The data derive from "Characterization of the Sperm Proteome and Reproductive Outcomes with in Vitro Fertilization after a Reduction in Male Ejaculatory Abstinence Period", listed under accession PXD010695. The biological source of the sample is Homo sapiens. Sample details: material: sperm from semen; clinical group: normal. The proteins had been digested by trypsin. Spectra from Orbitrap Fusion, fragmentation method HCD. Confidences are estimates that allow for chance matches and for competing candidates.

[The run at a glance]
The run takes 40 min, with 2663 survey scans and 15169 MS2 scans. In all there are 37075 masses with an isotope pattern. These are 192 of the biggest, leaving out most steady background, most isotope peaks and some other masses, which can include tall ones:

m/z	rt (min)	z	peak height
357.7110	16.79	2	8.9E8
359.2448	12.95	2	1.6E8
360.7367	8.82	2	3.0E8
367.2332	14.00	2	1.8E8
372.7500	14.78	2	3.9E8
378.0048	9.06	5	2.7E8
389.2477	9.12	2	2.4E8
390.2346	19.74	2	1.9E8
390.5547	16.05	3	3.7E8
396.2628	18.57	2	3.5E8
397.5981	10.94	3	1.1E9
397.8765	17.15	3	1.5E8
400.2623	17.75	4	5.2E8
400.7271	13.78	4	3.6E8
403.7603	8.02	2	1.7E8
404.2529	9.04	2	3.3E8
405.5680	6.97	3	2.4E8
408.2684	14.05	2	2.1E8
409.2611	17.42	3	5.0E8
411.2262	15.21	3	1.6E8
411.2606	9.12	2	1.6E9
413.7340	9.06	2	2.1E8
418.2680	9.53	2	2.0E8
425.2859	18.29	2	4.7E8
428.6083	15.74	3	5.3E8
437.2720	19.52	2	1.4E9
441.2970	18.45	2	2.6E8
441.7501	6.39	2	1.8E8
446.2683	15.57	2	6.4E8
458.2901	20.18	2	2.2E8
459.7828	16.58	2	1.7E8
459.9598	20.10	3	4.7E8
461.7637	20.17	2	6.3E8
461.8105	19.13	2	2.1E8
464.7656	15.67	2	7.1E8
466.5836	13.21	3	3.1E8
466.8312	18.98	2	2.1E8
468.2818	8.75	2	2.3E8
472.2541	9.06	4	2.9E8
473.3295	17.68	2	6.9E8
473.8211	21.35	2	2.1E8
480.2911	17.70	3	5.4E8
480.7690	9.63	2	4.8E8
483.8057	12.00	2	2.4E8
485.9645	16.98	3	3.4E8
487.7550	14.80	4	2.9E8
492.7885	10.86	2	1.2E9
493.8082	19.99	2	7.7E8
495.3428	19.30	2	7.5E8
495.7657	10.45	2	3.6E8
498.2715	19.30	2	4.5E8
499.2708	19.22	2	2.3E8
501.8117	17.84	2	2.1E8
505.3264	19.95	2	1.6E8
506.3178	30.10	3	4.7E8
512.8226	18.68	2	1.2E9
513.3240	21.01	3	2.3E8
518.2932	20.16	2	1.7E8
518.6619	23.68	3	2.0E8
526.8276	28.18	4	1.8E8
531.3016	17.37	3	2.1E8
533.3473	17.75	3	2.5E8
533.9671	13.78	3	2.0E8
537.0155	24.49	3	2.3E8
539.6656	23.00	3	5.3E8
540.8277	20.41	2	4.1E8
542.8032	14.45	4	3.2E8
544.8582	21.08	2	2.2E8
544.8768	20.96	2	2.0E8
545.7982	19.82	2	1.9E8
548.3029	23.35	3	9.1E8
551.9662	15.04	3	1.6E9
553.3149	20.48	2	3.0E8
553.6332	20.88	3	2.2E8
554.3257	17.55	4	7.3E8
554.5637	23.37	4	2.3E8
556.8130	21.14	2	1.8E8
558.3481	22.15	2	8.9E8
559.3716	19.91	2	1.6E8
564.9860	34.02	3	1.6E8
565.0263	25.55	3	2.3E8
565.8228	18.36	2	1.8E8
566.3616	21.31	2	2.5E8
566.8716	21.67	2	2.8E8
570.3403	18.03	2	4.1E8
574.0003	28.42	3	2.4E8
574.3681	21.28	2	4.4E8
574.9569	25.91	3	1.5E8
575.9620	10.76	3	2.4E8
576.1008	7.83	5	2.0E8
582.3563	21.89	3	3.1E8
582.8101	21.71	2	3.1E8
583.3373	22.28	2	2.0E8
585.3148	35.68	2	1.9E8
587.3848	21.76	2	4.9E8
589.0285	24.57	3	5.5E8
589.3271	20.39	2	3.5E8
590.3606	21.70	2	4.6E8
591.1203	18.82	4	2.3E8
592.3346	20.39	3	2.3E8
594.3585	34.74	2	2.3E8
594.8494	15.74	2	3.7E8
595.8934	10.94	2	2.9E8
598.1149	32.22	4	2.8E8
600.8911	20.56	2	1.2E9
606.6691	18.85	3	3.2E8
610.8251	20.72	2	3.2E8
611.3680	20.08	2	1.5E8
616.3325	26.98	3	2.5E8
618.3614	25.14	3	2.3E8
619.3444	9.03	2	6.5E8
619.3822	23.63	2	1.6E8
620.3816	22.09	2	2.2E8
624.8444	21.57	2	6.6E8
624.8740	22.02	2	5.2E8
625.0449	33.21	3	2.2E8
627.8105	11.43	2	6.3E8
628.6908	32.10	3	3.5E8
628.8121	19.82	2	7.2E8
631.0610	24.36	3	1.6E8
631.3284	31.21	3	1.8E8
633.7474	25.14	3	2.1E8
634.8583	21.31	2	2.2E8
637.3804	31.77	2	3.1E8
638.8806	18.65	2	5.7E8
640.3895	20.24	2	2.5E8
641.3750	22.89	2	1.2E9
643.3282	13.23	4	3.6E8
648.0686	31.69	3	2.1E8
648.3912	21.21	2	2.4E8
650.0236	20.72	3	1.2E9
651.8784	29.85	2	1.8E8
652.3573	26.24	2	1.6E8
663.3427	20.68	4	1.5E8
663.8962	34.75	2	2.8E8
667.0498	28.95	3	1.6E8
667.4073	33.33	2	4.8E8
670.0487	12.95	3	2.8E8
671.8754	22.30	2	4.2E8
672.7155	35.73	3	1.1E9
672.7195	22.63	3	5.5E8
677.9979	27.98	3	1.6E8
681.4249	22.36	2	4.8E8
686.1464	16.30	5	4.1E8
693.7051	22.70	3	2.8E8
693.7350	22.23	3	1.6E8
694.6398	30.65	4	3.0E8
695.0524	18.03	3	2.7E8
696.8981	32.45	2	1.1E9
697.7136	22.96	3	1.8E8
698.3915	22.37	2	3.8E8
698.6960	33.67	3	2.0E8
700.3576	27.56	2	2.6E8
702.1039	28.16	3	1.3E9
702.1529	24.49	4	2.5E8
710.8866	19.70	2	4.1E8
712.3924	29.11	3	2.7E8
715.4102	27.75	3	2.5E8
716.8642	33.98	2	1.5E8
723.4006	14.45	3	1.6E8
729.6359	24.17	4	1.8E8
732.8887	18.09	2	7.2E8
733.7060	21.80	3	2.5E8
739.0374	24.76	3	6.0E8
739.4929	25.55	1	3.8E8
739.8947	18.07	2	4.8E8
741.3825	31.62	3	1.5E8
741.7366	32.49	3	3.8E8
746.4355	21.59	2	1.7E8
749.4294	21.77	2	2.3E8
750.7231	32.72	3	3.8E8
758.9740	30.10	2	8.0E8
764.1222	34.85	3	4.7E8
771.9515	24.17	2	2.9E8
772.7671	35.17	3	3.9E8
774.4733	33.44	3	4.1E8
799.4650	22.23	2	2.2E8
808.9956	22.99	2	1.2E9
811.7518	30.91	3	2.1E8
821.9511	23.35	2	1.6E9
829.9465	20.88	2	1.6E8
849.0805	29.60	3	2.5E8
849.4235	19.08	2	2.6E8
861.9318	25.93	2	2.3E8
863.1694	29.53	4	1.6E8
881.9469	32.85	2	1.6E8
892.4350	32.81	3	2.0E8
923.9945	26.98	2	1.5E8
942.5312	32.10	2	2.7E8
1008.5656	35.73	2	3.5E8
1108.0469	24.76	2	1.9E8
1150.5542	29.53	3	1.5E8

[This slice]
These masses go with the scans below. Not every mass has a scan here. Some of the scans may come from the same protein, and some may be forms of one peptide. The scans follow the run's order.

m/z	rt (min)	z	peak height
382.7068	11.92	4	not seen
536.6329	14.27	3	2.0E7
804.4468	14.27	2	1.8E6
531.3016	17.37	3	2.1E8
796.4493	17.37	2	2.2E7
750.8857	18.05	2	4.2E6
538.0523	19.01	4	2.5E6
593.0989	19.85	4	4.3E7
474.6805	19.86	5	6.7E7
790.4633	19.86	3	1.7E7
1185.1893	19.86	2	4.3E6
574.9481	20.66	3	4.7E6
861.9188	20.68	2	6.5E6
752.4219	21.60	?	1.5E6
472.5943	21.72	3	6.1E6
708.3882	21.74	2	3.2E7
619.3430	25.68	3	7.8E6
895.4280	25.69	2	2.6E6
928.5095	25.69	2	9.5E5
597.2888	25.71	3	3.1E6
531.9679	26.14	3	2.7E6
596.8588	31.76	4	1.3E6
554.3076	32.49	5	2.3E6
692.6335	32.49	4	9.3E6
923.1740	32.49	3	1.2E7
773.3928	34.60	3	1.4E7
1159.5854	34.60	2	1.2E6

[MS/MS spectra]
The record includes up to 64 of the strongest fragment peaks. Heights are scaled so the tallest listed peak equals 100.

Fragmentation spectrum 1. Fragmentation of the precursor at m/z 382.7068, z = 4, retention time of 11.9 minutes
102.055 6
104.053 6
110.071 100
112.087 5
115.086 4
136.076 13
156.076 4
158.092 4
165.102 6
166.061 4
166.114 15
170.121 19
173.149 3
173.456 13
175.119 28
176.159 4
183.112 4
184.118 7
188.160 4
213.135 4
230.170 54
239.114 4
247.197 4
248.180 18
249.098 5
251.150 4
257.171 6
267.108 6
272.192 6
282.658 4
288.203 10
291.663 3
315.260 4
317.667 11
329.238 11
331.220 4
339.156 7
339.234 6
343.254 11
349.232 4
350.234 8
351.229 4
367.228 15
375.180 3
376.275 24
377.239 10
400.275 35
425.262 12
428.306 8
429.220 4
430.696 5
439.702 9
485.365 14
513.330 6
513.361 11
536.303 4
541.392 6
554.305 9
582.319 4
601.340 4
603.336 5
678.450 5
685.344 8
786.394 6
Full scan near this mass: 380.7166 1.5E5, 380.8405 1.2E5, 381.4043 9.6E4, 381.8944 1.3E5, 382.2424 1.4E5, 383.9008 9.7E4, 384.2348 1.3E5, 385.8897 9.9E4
Matched peaks: 175.12 y1 +R | 331.22 y2 +R | 166.11 y2++ | 317.67 y5++ +STN[Deamidated] | 375.18 y6++ +D | 439.70 y7++ +E | 339.16 y8+++ +H | 343.25 b1 +[TMT6plex]-L | 400.28 b2 +G | 513.36 b3 +I | 158.09 y1-NH3 | 429.22 y3-NH3 | 430.70 y7-H2O++ | 315.26 a1 | 485.37 a3 | 239.11 int HE-CO | 249.10 int HE-H2O | 251.15 int IH | 267.11 int HE | 102.06 immonium E | 110.07 immonium H | 112.09 immonium R-NH3 | 230.17 whole tag
First choice: [TMT6plex]-LGIHEDSTN[Deamidated]RR - 99%

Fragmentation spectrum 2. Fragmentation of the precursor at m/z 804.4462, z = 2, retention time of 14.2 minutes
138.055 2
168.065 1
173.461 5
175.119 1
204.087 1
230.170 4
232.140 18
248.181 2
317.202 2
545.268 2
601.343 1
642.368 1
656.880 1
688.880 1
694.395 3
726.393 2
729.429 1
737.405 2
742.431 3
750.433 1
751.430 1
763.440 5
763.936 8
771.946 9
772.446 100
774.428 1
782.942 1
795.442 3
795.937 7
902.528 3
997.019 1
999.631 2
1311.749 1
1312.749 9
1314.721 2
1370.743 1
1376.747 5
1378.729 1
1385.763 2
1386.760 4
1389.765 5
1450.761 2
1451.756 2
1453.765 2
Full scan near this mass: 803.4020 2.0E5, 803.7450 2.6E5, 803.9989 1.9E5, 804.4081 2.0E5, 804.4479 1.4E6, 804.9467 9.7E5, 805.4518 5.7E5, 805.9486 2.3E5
Matched peaks: 175.12 y1 +R | 232.14 y2 +G | 545.27 y5 +PTD | 902.53 y6 +K[TMT6plex] | 317.20 b1 +[TMT6plex]-S | 1376.75 b8 | 688.88 b8++ | 642.37 b4-CH4SO | 1312.75 b8-CH4SO | 772.45 precursor-CH4SO++ | 795.44 precursor-H2O++ | 795.94 precursor-NH3++ | 230.17 whole tag
First choice: [TMT6plex]-SM[Oxidation]LEK[TMT6plex]PTDGR - 99%

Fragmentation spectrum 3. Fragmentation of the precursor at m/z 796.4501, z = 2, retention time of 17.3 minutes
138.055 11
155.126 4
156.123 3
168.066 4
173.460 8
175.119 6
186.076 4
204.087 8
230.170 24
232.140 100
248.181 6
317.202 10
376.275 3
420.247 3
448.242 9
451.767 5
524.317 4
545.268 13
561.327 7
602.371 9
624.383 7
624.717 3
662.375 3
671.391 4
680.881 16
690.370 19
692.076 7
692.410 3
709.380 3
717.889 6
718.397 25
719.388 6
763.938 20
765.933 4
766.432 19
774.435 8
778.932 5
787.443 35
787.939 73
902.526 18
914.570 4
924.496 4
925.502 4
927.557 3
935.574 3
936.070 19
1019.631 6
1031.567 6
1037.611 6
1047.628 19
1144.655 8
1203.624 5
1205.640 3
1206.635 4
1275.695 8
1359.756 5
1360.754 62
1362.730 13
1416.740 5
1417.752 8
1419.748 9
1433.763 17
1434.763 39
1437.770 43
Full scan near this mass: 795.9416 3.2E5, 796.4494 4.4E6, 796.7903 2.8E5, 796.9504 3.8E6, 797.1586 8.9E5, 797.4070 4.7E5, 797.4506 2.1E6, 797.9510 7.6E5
Against scan 2, the neutral mass is about 15.99 Da lighter. Shared peaks include that scan's b1, y1, y2, y5 and y6. Shifted by that mass, divided by the ion's charge: scan 2's b8 to 1360.75, b8++ to 680.88.
Matched peaks: 175.12 y1 +R | 232.14 y2 +G | 545.27 y5 +PTD | 902.53 y6 +K[TMT6plex] | 451.77 y6++ | 1031.57 y7 +E | 1144.66 y8 +L | 1275.70 y9 +M | 317.20 b1 +[TMT6plex]-S | 448.24 b2 +M | 561.33 b3 +L | 690.37 b4 +E | 1047.63 b5 +K[TMT6plex] | 524.32 b5++ | 1360.75 b8 +PTD | 680.88 b8++ | 420.25 a2 | 662.38 a4 | 1019.63 a5 | 787.44 precursor-H2O++ | 787.94 precursor-NH3++ | 671.39 int K[TMT6plex]PTD | 230.17 whole tag
First choice: [TMT6plex]-SMLEK[TMT6plex]PTDGR - 99%

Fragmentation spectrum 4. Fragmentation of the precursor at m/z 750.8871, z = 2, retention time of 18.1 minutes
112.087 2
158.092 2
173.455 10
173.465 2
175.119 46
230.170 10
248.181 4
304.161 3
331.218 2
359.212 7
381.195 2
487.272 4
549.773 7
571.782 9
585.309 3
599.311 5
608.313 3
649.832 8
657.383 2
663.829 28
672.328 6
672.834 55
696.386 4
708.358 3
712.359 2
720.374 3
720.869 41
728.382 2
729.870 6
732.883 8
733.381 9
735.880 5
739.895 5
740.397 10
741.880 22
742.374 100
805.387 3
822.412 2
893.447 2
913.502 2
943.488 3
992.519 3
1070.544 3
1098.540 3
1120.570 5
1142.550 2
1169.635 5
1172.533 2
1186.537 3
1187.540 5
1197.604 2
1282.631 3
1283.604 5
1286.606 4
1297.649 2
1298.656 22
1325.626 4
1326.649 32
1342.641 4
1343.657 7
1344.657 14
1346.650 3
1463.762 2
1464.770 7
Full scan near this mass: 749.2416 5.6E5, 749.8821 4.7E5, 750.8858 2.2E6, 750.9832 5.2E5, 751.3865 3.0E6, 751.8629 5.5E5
Matched peaks: 175.12 y1 +R | 304.16 y2 +E | 708.36 y6 | 822.41 y7 +N | 893.45 y8 +A | 992.52 y9 +V | 1120.57 y10 +Q | 381.20 b1 +[TMT6plex]-E[Cation:Na] | 608.31 b3 +QV | 1098.54 b8 | 1197.60 b9 +V | 1326.65 b10 +E | 158.09 y1-NH3 | 805.39 y7-NH3 | 1070.54 a8 | 1298.66 a10 | 741.88 precursor-H2O++ | 742.37 precursor-NH3++ | 112.09 immonium R-NH3 | 230.17 whole tag
First choice: [TMT6plex]-EQVANSAFVER with a sodium ion in place of a proton (+21.982 Da) (unlocalised) - 90%

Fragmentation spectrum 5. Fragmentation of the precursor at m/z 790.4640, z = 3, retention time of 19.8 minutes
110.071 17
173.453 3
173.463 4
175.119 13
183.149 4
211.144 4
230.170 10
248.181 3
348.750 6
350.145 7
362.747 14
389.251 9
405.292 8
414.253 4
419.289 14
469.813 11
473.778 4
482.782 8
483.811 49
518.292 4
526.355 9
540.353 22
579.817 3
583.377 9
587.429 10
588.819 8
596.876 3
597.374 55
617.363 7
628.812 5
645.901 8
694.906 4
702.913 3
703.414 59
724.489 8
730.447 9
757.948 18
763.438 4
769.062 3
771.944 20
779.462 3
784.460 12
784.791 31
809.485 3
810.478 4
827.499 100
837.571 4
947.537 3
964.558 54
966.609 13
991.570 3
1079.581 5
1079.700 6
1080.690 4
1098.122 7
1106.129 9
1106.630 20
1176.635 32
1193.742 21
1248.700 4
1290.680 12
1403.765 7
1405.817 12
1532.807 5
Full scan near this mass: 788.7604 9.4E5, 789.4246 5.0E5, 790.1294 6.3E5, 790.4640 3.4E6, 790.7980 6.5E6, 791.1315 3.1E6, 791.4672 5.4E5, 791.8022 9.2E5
Matched peaks: 175.12 y1 +R | 389.25 y3 +TL | 518.29 y4 +E | 617.36 y5 +V | 730.45 y6 +I | 827.50 y7 +P | 414.25 y7++ | 964.56 y8 +H | 482.78 y8++ | 1079.58 y9 +D | 1176.64 y10 +P | 588.82 y10++ | 1290.68 y11 +N | 1403.77 y12 +I | 1532.81 y13 +E | 587.43 b1 +[TMT6plex]-K[TMT6plex] | 724.49 b2 +H | 362.75 b2++ | 837.57 b3 +L | 419.29 b3++ | 966.61 b4 +E | 483.81 b4++ | 1079.70 b5 +I | 540.35 b5++ | 1193.74 b6 +N | 597.37 b6++ | 645.90 b7++ +P | 1405.82 b8 +D | 703.41 b8++ | 771.94 b9++ +H | 809.49 y7-H2O | 810.48 y7-NH3 | 947.54 y8-NH3 | 473.78 y8-H2O++ | 579.82 y10-H2O++ | 694.91 b8-NH3++ | 784.46 precursor-H2O+++ | 784.79 precursor-NH3+++ | 183.15 int PI-CO | 211.14 int PI | 350.15 int PDH | 110.07 immonium H | 230.17 whole tag
First choice: [TMT6plex]-K[TMT6plex]HLEINPDHPIVETLR - 99%

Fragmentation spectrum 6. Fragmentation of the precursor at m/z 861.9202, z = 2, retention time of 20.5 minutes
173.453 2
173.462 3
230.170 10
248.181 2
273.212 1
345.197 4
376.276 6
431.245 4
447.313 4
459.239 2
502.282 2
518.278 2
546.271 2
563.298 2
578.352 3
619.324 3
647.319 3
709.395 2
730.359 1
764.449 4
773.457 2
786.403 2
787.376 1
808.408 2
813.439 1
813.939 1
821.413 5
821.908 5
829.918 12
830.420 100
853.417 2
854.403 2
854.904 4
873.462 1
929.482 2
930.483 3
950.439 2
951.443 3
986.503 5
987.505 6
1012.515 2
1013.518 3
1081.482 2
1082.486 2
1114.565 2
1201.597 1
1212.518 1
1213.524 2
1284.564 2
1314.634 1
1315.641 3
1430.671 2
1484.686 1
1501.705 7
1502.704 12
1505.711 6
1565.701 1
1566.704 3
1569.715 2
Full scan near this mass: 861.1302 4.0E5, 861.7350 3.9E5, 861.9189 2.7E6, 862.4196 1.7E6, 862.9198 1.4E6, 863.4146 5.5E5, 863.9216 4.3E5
Matched peaks: 376.28 y1 +K[TMT6plex] | 447.31 y2 +A | 578.35 y3 +M | 709.40 y4 +M | 929.48 y6 +GY | 345.20 b1 +[TMT6plex]-D | 459.24 b2 +N | 546.27 b3 +S | 647.32 b4 +T | 1012.52 y7-CH4SO | 1314.63 y10-CH4SO | 730.36 b5-CH4SO | 787.38 b6-CH4SO | 950.44 b7-CH4SO | 1081.48 b8-CH4SO | 1212.52 b9-CH4SO | 431.25 a2 | 518.28 a3 | 619.32 a4 | 829.92 precursor-CH4SO++ | 230.17 whole tag | 951.44 b7-CH4SO 13C | 1082.49 b8-CH4SO 13C
First choice: [TMT6plex]-DNSTM[Oxidation]GYMMAK[TMT6plex] - 90%

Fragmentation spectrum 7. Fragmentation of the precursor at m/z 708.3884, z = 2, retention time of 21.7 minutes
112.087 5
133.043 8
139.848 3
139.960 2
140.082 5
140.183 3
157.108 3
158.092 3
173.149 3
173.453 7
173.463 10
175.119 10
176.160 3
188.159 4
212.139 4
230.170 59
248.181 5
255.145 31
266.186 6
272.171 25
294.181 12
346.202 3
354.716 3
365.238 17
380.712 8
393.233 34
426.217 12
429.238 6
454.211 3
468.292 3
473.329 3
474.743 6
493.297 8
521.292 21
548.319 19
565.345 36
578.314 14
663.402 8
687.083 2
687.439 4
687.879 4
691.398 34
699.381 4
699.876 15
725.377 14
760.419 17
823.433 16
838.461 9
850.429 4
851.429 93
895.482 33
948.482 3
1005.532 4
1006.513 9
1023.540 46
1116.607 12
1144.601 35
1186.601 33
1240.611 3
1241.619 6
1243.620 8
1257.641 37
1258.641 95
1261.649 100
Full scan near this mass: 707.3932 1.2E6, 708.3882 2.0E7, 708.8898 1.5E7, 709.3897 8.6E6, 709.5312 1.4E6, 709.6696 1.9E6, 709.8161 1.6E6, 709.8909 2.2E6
Matched peaks: 175.12 y1 +R | 272.17 y2 +P | 468.29 y4 +PV | 565.35 y5 +P | 725.38 y6 +C[Carbamidomethyl] | 838.46 y7 +L | 895.48 y8 +G | 1023.54 y9 +Q | 393.23 b1 +[TMT6plex]-Y | 521.29 b2 +Q | 578.31 b3 +G | 691.40 b4 +L | 851.43 b5 +C[Carbamidomethyl] | 948.48 b6 +P | 1144.60 b8 +PV | 157.11 y1-H2O | 158.09 y1-NH3 | 255.15 y2-NH3 | 548.32 y5-NH3 | 1006.51 y9-NH3 | 365.24 a1 | 493.30 a2 | 663.40 a4 | 823.43 a5 | 1116.61 a8 | 699.38 precursor-H2O++ | 699.88 precursor-NH3++ | 294.18 int PPV | 454.21 int C[Carbamidomethyl]PPV | 112.09 immonium R-NH3 | 133.04 immonium C(cam) | 230.17 whole tag
First choice: [TMT6plex]-YQGLC[Carbamidomethyl]PPVPR - 99%

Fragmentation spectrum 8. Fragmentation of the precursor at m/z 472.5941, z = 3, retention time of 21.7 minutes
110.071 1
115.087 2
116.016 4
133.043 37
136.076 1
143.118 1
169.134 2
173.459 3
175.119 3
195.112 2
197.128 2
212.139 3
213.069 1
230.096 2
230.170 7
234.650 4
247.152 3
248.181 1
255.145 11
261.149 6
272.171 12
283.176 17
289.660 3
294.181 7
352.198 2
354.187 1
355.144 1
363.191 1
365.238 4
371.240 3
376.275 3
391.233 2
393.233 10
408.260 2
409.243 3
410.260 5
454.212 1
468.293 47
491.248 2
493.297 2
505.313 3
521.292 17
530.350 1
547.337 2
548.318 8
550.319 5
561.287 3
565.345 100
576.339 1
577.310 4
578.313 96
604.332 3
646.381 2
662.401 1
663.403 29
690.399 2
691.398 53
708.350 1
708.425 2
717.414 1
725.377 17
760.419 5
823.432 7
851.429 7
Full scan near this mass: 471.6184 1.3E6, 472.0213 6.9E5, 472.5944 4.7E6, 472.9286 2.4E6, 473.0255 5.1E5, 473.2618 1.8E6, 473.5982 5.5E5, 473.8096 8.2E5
Same neutral mass as scan 7, at another charge and at about the same time. The peaks in common include scan 7's b3, b4, b5, y1, y2, y4, y5 and y6.
Matched peaks: 175.12 y1 +R | 272.17 y2 +P | 371.24 y3 +V | 468.29 y4 +P | 234.65 y4++ | 565.35 y5 +P | 283.18 y5++ | 725.38 y6 +C[Carbamidomethyl] | 363.19 y6++ | 393.23 b1 +[TMT6plex]-Y | 521.29 b2 +Q | 578.31 b3 +G | 691.40 b4 +L | 851.43 b5 +C[Carbamidomethyl] | 255.15 y2-NH3 | 548.32 y5-NH3 | 708.35 y6-NH3 | 561.29 b3-NH3 | 365.24 a1 | 493.30 a2 | 550.32 a3 | 663.40 a4 | 823.43 a5 | 169.13 int PV-CO | 195.11 int PP | 197.13 int PV | 294.18 int PPV | 355.14 int C[Carbamidomethyl]PP | 391.23 int PPVP | 454.21 int C[Carbamidomethyl]PPV | 133.04 immonium C(cam) | 136.08 immonium Y | 230.17 whole tag
First choice: [TMT6plex]-YQGLC[Carbamidomethyl]PPVPR - 99%

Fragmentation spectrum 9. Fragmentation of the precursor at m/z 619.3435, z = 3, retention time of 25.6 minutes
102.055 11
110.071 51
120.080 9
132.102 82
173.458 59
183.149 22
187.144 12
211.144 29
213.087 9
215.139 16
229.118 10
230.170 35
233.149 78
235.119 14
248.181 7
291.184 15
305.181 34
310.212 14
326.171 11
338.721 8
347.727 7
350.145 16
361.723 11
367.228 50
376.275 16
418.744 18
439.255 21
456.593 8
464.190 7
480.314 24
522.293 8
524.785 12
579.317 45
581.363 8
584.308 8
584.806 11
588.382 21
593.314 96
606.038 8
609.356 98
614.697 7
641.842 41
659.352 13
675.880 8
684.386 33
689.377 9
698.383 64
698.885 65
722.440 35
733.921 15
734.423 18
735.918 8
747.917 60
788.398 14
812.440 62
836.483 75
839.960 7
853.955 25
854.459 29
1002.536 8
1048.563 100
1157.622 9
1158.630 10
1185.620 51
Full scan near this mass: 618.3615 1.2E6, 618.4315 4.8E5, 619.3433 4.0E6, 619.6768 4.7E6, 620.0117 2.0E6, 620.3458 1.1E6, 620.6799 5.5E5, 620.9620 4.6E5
Matched peaks: 132.10 y1 +L | 233.15 y2 +T | 367.23 b1 +[TMT6plex]-H | 480.31 b2 +L | 609.36 b3 +E | 305.18 b3++ | 722.44 b4 +I | 361.72 b4++ | 836.48 b5 +N | 418.74 b5++ | 1048.56 b7 +PD | 524.79 b7++ | 1185.62 b8 +H | 593.31 b8++ | 641.84 b9++ +P | 698.38 b10++ +I | 747.92 b11++ +V | 812.44 b12++ +E | 215.14 y2-H2O | 584.31 b8-H2O++ | 584.81 b8-NH3++ | 689.38 b10-H2O++ | 853.96 b13-H2O++ | 581.36 a3 | 1157.62 a8 | 183.15 int PI-CO | 211.14 int PI | 213.09 int PD | 229.12 int VE | 235.12 int HP | 310.21 int PIV | 350.15 int PDH | 439.26 int PIVE | 464.19 int NPDH | 659.35 int PDHPIV | 102.06 immonium E | 110.07 immonium H | 230.17 whole tag | 698.89 b10++ 13C | 854.46 b13-H2O++ 13C | 1158.63 a8 13C
First choice: [TMT6plex]-HLEINPDHPIVETL - 99%

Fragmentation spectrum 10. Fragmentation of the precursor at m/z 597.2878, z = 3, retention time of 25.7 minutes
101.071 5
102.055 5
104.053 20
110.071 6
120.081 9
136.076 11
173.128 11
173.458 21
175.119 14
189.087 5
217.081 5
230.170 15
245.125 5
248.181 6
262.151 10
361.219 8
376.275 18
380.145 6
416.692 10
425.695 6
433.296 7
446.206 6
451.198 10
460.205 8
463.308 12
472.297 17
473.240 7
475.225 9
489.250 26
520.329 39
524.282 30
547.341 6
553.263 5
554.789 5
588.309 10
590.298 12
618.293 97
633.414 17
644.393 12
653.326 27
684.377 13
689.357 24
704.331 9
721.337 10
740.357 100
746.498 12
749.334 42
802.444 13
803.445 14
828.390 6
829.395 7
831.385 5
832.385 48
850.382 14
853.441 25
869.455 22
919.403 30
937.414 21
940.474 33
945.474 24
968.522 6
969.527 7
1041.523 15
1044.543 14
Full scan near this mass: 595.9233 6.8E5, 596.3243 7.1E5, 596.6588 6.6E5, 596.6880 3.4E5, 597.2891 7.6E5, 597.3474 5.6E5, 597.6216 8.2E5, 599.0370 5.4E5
Matched peaks: 175.12 y1 +R | 262.15 y2 +S | 361.22 y3 +V | 524.28 y4 +Y | 653.33 y5 +E | 740.36 y6 +S | 853.44 y7 +L | 940.47 y8 +S | 1041.52 y9 +T | 489.25 b3 +[TMT6plex]-SGD | 618.29 b4 +E | 749.33 b5 +M | 850.38 b6 +T | 937.41 b7 +S | 245.13 y2-NH3 | 919.40 b7-H2O | 590.30 a4 | 721.34 a5 | 189.09 int TS | 217.08 int SE | 380.15 int SEY | 102.06 immonium E | 104.05 immonium M | 136.08 immonium Y | 230.17 whole tag
First choice: [TMT6plex]-SGDEMTSLSEYVSR - 99%

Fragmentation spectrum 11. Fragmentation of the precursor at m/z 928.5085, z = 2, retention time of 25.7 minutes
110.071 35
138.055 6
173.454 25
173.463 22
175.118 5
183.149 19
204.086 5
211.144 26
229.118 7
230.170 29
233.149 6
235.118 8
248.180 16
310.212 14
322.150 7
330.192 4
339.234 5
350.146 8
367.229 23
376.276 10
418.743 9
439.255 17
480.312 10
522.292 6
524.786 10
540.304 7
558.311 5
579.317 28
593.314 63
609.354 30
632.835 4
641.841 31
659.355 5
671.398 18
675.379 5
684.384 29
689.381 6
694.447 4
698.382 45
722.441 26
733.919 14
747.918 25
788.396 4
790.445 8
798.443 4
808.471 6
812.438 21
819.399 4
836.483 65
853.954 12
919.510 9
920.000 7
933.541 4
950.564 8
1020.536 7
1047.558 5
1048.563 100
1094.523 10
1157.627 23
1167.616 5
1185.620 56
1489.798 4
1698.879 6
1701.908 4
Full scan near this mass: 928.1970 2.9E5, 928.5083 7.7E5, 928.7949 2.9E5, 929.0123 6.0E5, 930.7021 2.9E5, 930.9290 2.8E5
The same neutral mass as scan 9, in a different charge state and at about the same time. Recurring here: scan 9's b7++, b8, b8++, b9++, b10++, b11++, b12++ and y2.
Matched peaks: 233.15 y2 +TL | 671.40 y6 | 1020.54 y9 +PDH | 1489.80 y13 | 367.23 b1 +[TMT6plex]-H | 480.31 b2 +L | 609.35 b3 +E | 722.44 b4 +I | 836.48 b5 +N | 933.54 b6 +P | 1048.56 b7 +D | 524.79 b7++ | 1185.62 b8 +H | 593.31 b8++ | 641.84 b9++ +P | 698.38 b10++ +I | 747.92 b11++ +V | 812.44 b12++ +E | 790.45 y7-H2O | 1167.62 b8-H2O | 632.84 b9-H2O++ | 689.38 b10-H2O++ | 853.95 b13-H2O++ | 339.23 a1 | 694.45 a4 | 1157.63 a8 | 919.51 precursor-H2O++ | 920.00 precursor-NH3++ | 183.15 int PI-CO | 211.14 int PI | 229.12 int VE | 235.12 int HP | 310.21 int PIV | 350.15 int PDH | 439.26 int PIVE | 540.30 int PIVET | 659.36 int PDHPIV | 110.07 immonium H | 230.17 whole tag
First choice: [TMT6plex]-HLEINPDHPIVETL - 99%

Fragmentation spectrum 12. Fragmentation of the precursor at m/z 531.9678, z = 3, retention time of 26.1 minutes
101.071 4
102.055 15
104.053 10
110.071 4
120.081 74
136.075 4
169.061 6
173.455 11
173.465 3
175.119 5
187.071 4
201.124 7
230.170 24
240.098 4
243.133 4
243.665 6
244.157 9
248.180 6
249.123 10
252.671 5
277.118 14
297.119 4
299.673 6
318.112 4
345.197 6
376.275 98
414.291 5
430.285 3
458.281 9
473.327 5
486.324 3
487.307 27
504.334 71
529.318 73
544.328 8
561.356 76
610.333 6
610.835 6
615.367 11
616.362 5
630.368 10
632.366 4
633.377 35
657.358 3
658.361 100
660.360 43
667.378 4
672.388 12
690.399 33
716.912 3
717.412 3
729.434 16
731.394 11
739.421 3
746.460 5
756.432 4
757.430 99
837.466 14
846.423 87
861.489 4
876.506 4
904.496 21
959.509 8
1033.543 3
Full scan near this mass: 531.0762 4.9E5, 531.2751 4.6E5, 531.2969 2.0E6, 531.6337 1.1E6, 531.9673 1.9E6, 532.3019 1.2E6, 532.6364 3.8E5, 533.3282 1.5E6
Matched peaks: 376.28 y1 +K[TMT6plex] | 504.33 y2 +Q | 252.67 y2++ | 561.36 y3 +G | 690.40 y4 +E | 837.47 y5 +F | 414.29 b2 +[TMT6plex]-AI | 529.32 b3 +D | 658.36 b4 +E | 757.43 b5 +V | 904.50 b6 +F | 1033.54 b7 +E | 486.32 y2-H2O | 487.31 y2-NH3 | 244.16 y2-NH3++ | 544.33 y3-NH3 | 672.39 y4-H2O | 739.42 b5-H2O | 630.37 a4 | 729.43 a5 | 876.51 a6 | 169.06 int EG-H2O | 187.07 int EG | 249.12 int FE-CO | 277.12 int FE | 101.07 immonium Q | 102.06 immonium E | 120.08 immonium F | 230.17 whole tag
First choice: [TMT6plex]-AIDEVFEGQK[TMT6plex] - 99%

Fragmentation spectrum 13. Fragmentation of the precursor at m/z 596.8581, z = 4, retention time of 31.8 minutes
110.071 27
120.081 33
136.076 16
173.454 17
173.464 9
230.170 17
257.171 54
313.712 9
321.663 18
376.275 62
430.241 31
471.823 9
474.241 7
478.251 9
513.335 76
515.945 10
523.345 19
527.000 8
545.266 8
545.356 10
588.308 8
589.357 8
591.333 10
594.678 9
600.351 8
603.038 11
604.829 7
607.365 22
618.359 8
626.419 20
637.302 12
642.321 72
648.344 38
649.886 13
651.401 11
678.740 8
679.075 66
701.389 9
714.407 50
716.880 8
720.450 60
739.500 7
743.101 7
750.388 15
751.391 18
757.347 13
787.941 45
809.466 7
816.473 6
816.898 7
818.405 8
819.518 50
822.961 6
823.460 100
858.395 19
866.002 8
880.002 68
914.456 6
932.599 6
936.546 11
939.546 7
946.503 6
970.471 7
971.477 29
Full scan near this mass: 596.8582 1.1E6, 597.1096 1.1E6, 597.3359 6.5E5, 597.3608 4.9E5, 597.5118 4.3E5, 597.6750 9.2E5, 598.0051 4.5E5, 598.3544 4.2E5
Matched peaks: 376.28 y1 +K[TMT6plex] | 513.34 y2 +H | 257.17 y2++ | 626.42 y3 +I | 313.71 y3++ | 739.50 y4 +L | 816.47 b6 | 600.35 b9++ +RLN | 649.89 b10++ +V | 714.41 b11++ +E | 787.94 b12++ +F | 823.46 b13++ +A | 880.00 b14++ +L | 936.55 b15++ +I | 110.07 immonium H | 120.08 immonium F | 230.17 whole tag
First choice: [TMT6plex]-VTSIADRLNVEFALIHK[TMT6plex] - 99%

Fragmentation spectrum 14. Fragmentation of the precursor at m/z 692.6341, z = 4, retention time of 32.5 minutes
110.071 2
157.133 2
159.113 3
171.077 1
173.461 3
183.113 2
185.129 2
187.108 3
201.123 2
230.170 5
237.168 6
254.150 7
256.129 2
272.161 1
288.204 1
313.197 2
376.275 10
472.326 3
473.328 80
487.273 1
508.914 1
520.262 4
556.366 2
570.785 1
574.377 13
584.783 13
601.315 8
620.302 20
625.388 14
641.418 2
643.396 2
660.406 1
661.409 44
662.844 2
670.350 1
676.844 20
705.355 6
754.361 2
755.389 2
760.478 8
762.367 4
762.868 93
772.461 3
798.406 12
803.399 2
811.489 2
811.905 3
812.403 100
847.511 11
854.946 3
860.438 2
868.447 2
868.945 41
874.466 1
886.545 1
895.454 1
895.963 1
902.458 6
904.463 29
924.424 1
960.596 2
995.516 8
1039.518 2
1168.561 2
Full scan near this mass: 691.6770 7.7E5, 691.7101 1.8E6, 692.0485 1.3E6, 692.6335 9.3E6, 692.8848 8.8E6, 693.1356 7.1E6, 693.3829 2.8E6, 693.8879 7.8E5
Matched peaks: 376.28 y1 +K[TMT6plex] | 473.33 y2 +P | 237.17 y2++ | 574.38 y3 +T | 661.41 y4 +S | 760.48 y5 +V | 847.51 y6 +S | 960.60 y7 +L | 487.27 b3 +[TMT6plex]-EGA | 601.32 b4 +N | 755.39 b6 +PG | 902.46 b7 +F | 1039.52 b8 +H | 520.26 b8++ | 1168.56 b9 +E | 584.78 b9++ | 620.30 b10++ +A | 676.84 b11++ +I | 705.36 b12++ +G | 762.87 b13++ +D | 812.40 b14++ +V | 868.95 b15++ +L | 904.46 b16++ +A | 556.37 y3-H2O | 643.40 y4-H2O | 754.36 b13-NH3++ | 803.40 b14-H2O++ | 860.44 b15-NH3++ | 895.45 b16-H2O++ | 995.52 b18-H2O++ | 874.47 a7 | 157.13 int AI-CO | 159.11 int SV-CO | 183.11 int LS-H2O | 185.13 int AI | 187.11 int SV | 201.12 int LS | 254.15 int ALS-H2O | 272.16 int ALS | 110.07 immonium H | 230.17 whole tag | 895.96 b16-H2O++ 13C
First choice: [TMT6plex]-EGANPGFHEAIGDVLALSVSTPK[TMT6plex] - 99%

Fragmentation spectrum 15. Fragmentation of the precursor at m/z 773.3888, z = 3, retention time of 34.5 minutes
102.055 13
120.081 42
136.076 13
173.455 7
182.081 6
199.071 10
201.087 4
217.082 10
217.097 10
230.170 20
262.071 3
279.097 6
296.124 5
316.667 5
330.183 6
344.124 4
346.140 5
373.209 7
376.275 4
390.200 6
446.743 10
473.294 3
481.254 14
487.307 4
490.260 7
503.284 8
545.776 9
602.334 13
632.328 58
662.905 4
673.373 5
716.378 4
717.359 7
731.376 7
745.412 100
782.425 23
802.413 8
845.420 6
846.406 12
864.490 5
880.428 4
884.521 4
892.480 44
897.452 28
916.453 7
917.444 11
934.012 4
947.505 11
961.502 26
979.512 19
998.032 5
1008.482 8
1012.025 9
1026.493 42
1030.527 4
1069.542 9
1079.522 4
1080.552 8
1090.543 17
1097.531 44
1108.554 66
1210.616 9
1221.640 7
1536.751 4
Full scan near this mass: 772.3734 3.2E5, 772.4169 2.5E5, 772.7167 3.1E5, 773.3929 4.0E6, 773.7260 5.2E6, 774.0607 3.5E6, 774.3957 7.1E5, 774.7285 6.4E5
Matched peaks: 182.08 y1 +Y | 296.12 y2 +N | 782.43 y4 +K[TMT6plex]E | 897.45 y5 +D | 1026.49 y6 +E | 1097.53 y7 +A | 1210.62 y8 +L | 390.20 b1 +[TMT6plex]-C[Carbamidomethyl] | 503.28 b2 +L | 632.33 b3 +E | 745.41 b4 +L | 892.48 b5 +F | 979.51 b6 +S | 1108.55 b7 +E | 1221.64 b8 +L | 1536.75 b11 +AED | 947.51 b12++ +K[TMT6plex] | 1012.03 b13++ +E | 279.10 y2-NH3 | 880.43 y5-NH3 | 1008.48 y6-H2O | 1079.52 y7-H2O | 961.50 b6-H2O | 1090.54 b7-H2O | 864.49 a5 | 199.07 int SE-H2O | 201.09 int AE | 217.08 int SE | 473.29 int DK[TMT6plex] | 487.31 int K[TMT6plex]E | 602.33 int EDK[TMT6plex] | 673.37 int AEDK[TMT6plex] | 716.38 int DK[TMT6plex]EN | 731.38 int EDK[TMT6plex]E | 102.06 immonium E | 120.08 immonium F | 136.08 immonium Y | 230.17 whole tag
First choice: [TMT6plex]-C[Carbamidomethyl]LELFSELAEDK[TMT6plex]ENY - 90%

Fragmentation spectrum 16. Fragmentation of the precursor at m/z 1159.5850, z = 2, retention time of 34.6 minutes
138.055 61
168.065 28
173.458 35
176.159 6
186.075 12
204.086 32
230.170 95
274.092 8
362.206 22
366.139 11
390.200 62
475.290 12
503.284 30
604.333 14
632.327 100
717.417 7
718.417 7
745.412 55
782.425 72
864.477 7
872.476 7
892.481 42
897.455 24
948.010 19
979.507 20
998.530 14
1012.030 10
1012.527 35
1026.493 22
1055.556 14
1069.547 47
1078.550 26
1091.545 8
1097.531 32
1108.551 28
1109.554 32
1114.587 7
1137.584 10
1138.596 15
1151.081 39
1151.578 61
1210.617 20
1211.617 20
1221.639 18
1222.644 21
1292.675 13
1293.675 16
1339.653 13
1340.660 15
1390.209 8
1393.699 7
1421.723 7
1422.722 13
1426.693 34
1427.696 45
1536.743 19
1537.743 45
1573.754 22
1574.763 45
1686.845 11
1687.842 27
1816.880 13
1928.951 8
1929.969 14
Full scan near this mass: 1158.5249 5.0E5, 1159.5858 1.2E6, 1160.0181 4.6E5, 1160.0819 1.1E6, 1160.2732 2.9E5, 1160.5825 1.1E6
Same neutral mass as scan 15, in a different charge state and at about the same time. Recurring here: scan 15's b8, b11, b13++, y4, y5, y6, y7 and y8.
Matched peaks: 782.43 y4 | 897.46 y5 +D | 1026.49 y6 +E | 1097.53 y7 +A | 1210.62 y8 +L | 1339.65 y9 +E | 1426.69 y10 +S | 1573.75 y11 +F | 1686.85 y12 +L | 1928.95 y14 +LE | 390.20 b1 +[TMT6plex]-C[Carbamidomethyl] | 503.28 b2 +L | 632.33 b3 +E | 745.41 b4 +L | 892.48 b5 +F | 979.51 b6 +S | 1108.55 b7 +E | 1221.64 b8 +L | 1292.68 b9 +A | 1421.72 b10 +E | 1536.74 b11 +D | 1012.03 b13++ +K[TMT6plex]E | 362.21 a1 | 475.29 a2 | 604.33 a3 | 717.42 a4 | 1151.08 precursor-NH3++ | 230.17 whole tag | 1109.55 b7 13C | 1151.58 precursor-NH3++ 13C | 1211.62 y8 13C | 1222.64 b8 13C | 1293.68 b9 13C | 1340.66 y9 13C | 1427.70 y10 13C | 1929.97 y14 13C
First choice: [TMT6plex]-C[Carbamidomethyl]LELFSELAEDK[TMT6plex]ENY - 99%

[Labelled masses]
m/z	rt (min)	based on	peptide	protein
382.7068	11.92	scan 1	[TMT6plex]-LGIHEDSTN[Deamidated]RR	HSP90AB1
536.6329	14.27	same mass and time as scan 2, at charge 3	[TMT6plex]-SM[Oxidation]LEK[TMT6plex]PTDGR	ACE
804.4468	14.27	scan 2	[TMT6plex]-SM[Oxidation]LEK[TMT6plex]PTDGR	ACE
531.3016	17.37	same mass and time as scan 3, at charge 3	[TMT6plex]-SMLEK[TMT6plex]PTDGR	ACE
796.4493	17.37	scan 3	[TMT6plex]-SMLEK[TMT6plex]PTDGR	ACE
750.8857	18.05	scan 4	[TMT6plex]-EQVANSAFVER, carrying a sodium ion in place of a proton (+21.982 Da) at an undetermined site	HSP90AB1 (or a close relative)
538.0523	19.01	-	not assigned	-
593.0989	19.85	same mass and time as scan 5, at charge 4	[TMT6plex]-K[TMT6plex]HLEINPDHPIVETLR	HSP90AB1
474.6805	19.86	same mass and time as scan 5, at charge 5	[TMT6plex]-K[TMT6plex]HLEINPDHPIVETLR	HSP90AB1
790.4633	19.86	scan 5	[TMT6plex]-K[TMT6plex]HLEINPDHPIVETLR	HSP90AB1
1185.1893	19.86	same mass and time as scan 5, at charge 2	[TMT6plex]-K[TMT6plex]HLEINPDHPIVETLR	HSP90AB1
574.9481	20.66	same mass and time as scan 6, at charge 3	[TMT6plex]-DNSTM[Oxidation]GYMMAK[TMT6plex]	HSP90AB1 (or a close relative)
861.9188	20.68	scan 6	[TMT6plex]-DNSTM[Oxidation]GYMMAK[TMT6plex]	HSP90AB1 (or a close relative)
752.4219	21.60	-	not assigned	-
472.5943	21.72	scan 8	[TMT6plex]-YQGLC[Carbamidomethyl]PPVPR	ACE
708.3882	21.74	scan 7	[TMT6plex]-YQGLC[Carbamidomethyl]PPVPR	ACE
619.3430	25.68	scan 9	[TMT6plex]-HLEINPDHPIVETL	HSP90AB1
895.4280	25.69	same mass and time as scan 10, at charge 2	[TMT6plex]-SGDEMTSLSEYVSR	HSP90AB1
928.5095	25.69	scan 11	[TMT6plex]-HLEINPDHPIVETL	HSP90AB1
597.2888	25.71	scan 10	[TMT6plex]-SGDEMTSLSEYVSR	HSP90AB1
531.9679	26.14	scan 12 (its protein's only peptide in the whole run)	[TMT6plex]-AIDEVFEGQK[TMT6plex]	CIMIP4 (rests on one peptide)
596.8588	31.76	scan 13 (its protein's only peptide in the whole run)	[TMT6plex]-VTSIADRLNVEFALIHK[TMT6plex]	PRPS2 (rests on one peptide)
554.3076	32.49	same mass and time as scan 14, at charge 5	[TMT6plex]-EGANPGFHEAIGDVLALSVSTPK[TMT6plex]	ACE
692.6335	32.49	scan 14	[TMT6plex]-EGANPGFHEAIGDVLALSVSTPK[TMT6plex]	ACE
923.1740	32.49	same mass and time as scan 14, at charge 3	[TMT6plex]-EGANPGFHEAIGDVLALSVSTPK[TMT6plex]	ACE
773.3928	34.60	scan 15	[TMT6plex]-C[Carbamidomethyl]LELFSELAEDK[TMT6plex]ENY	HSP90AB1
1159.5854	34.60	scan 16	[TMT6plex]-C[Carbamidomethyl]LELFSELAEDK[TMT6plex]ENY	HSP90AB1

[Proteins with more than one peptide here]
- Scans 1, 4, 5, 6, 9, 10, 11, 15 and 16: 7 peptides of Heat shock protein HSP 90-beta (HSP90AB1, P08238). These scans cover residues 412-426, 439-449, 462-475, 492-502 and 613-639 of its 724 residues. 2 of the peptides could also come from a close relative.
- Scans 2, 3, 7, 8 and 14: 3 peptides of Angiotensin-converting enzyme (ACE, P12821). These scans cover residues 944-953, 1008-1030 and 1097-1106 of its 1306 residues.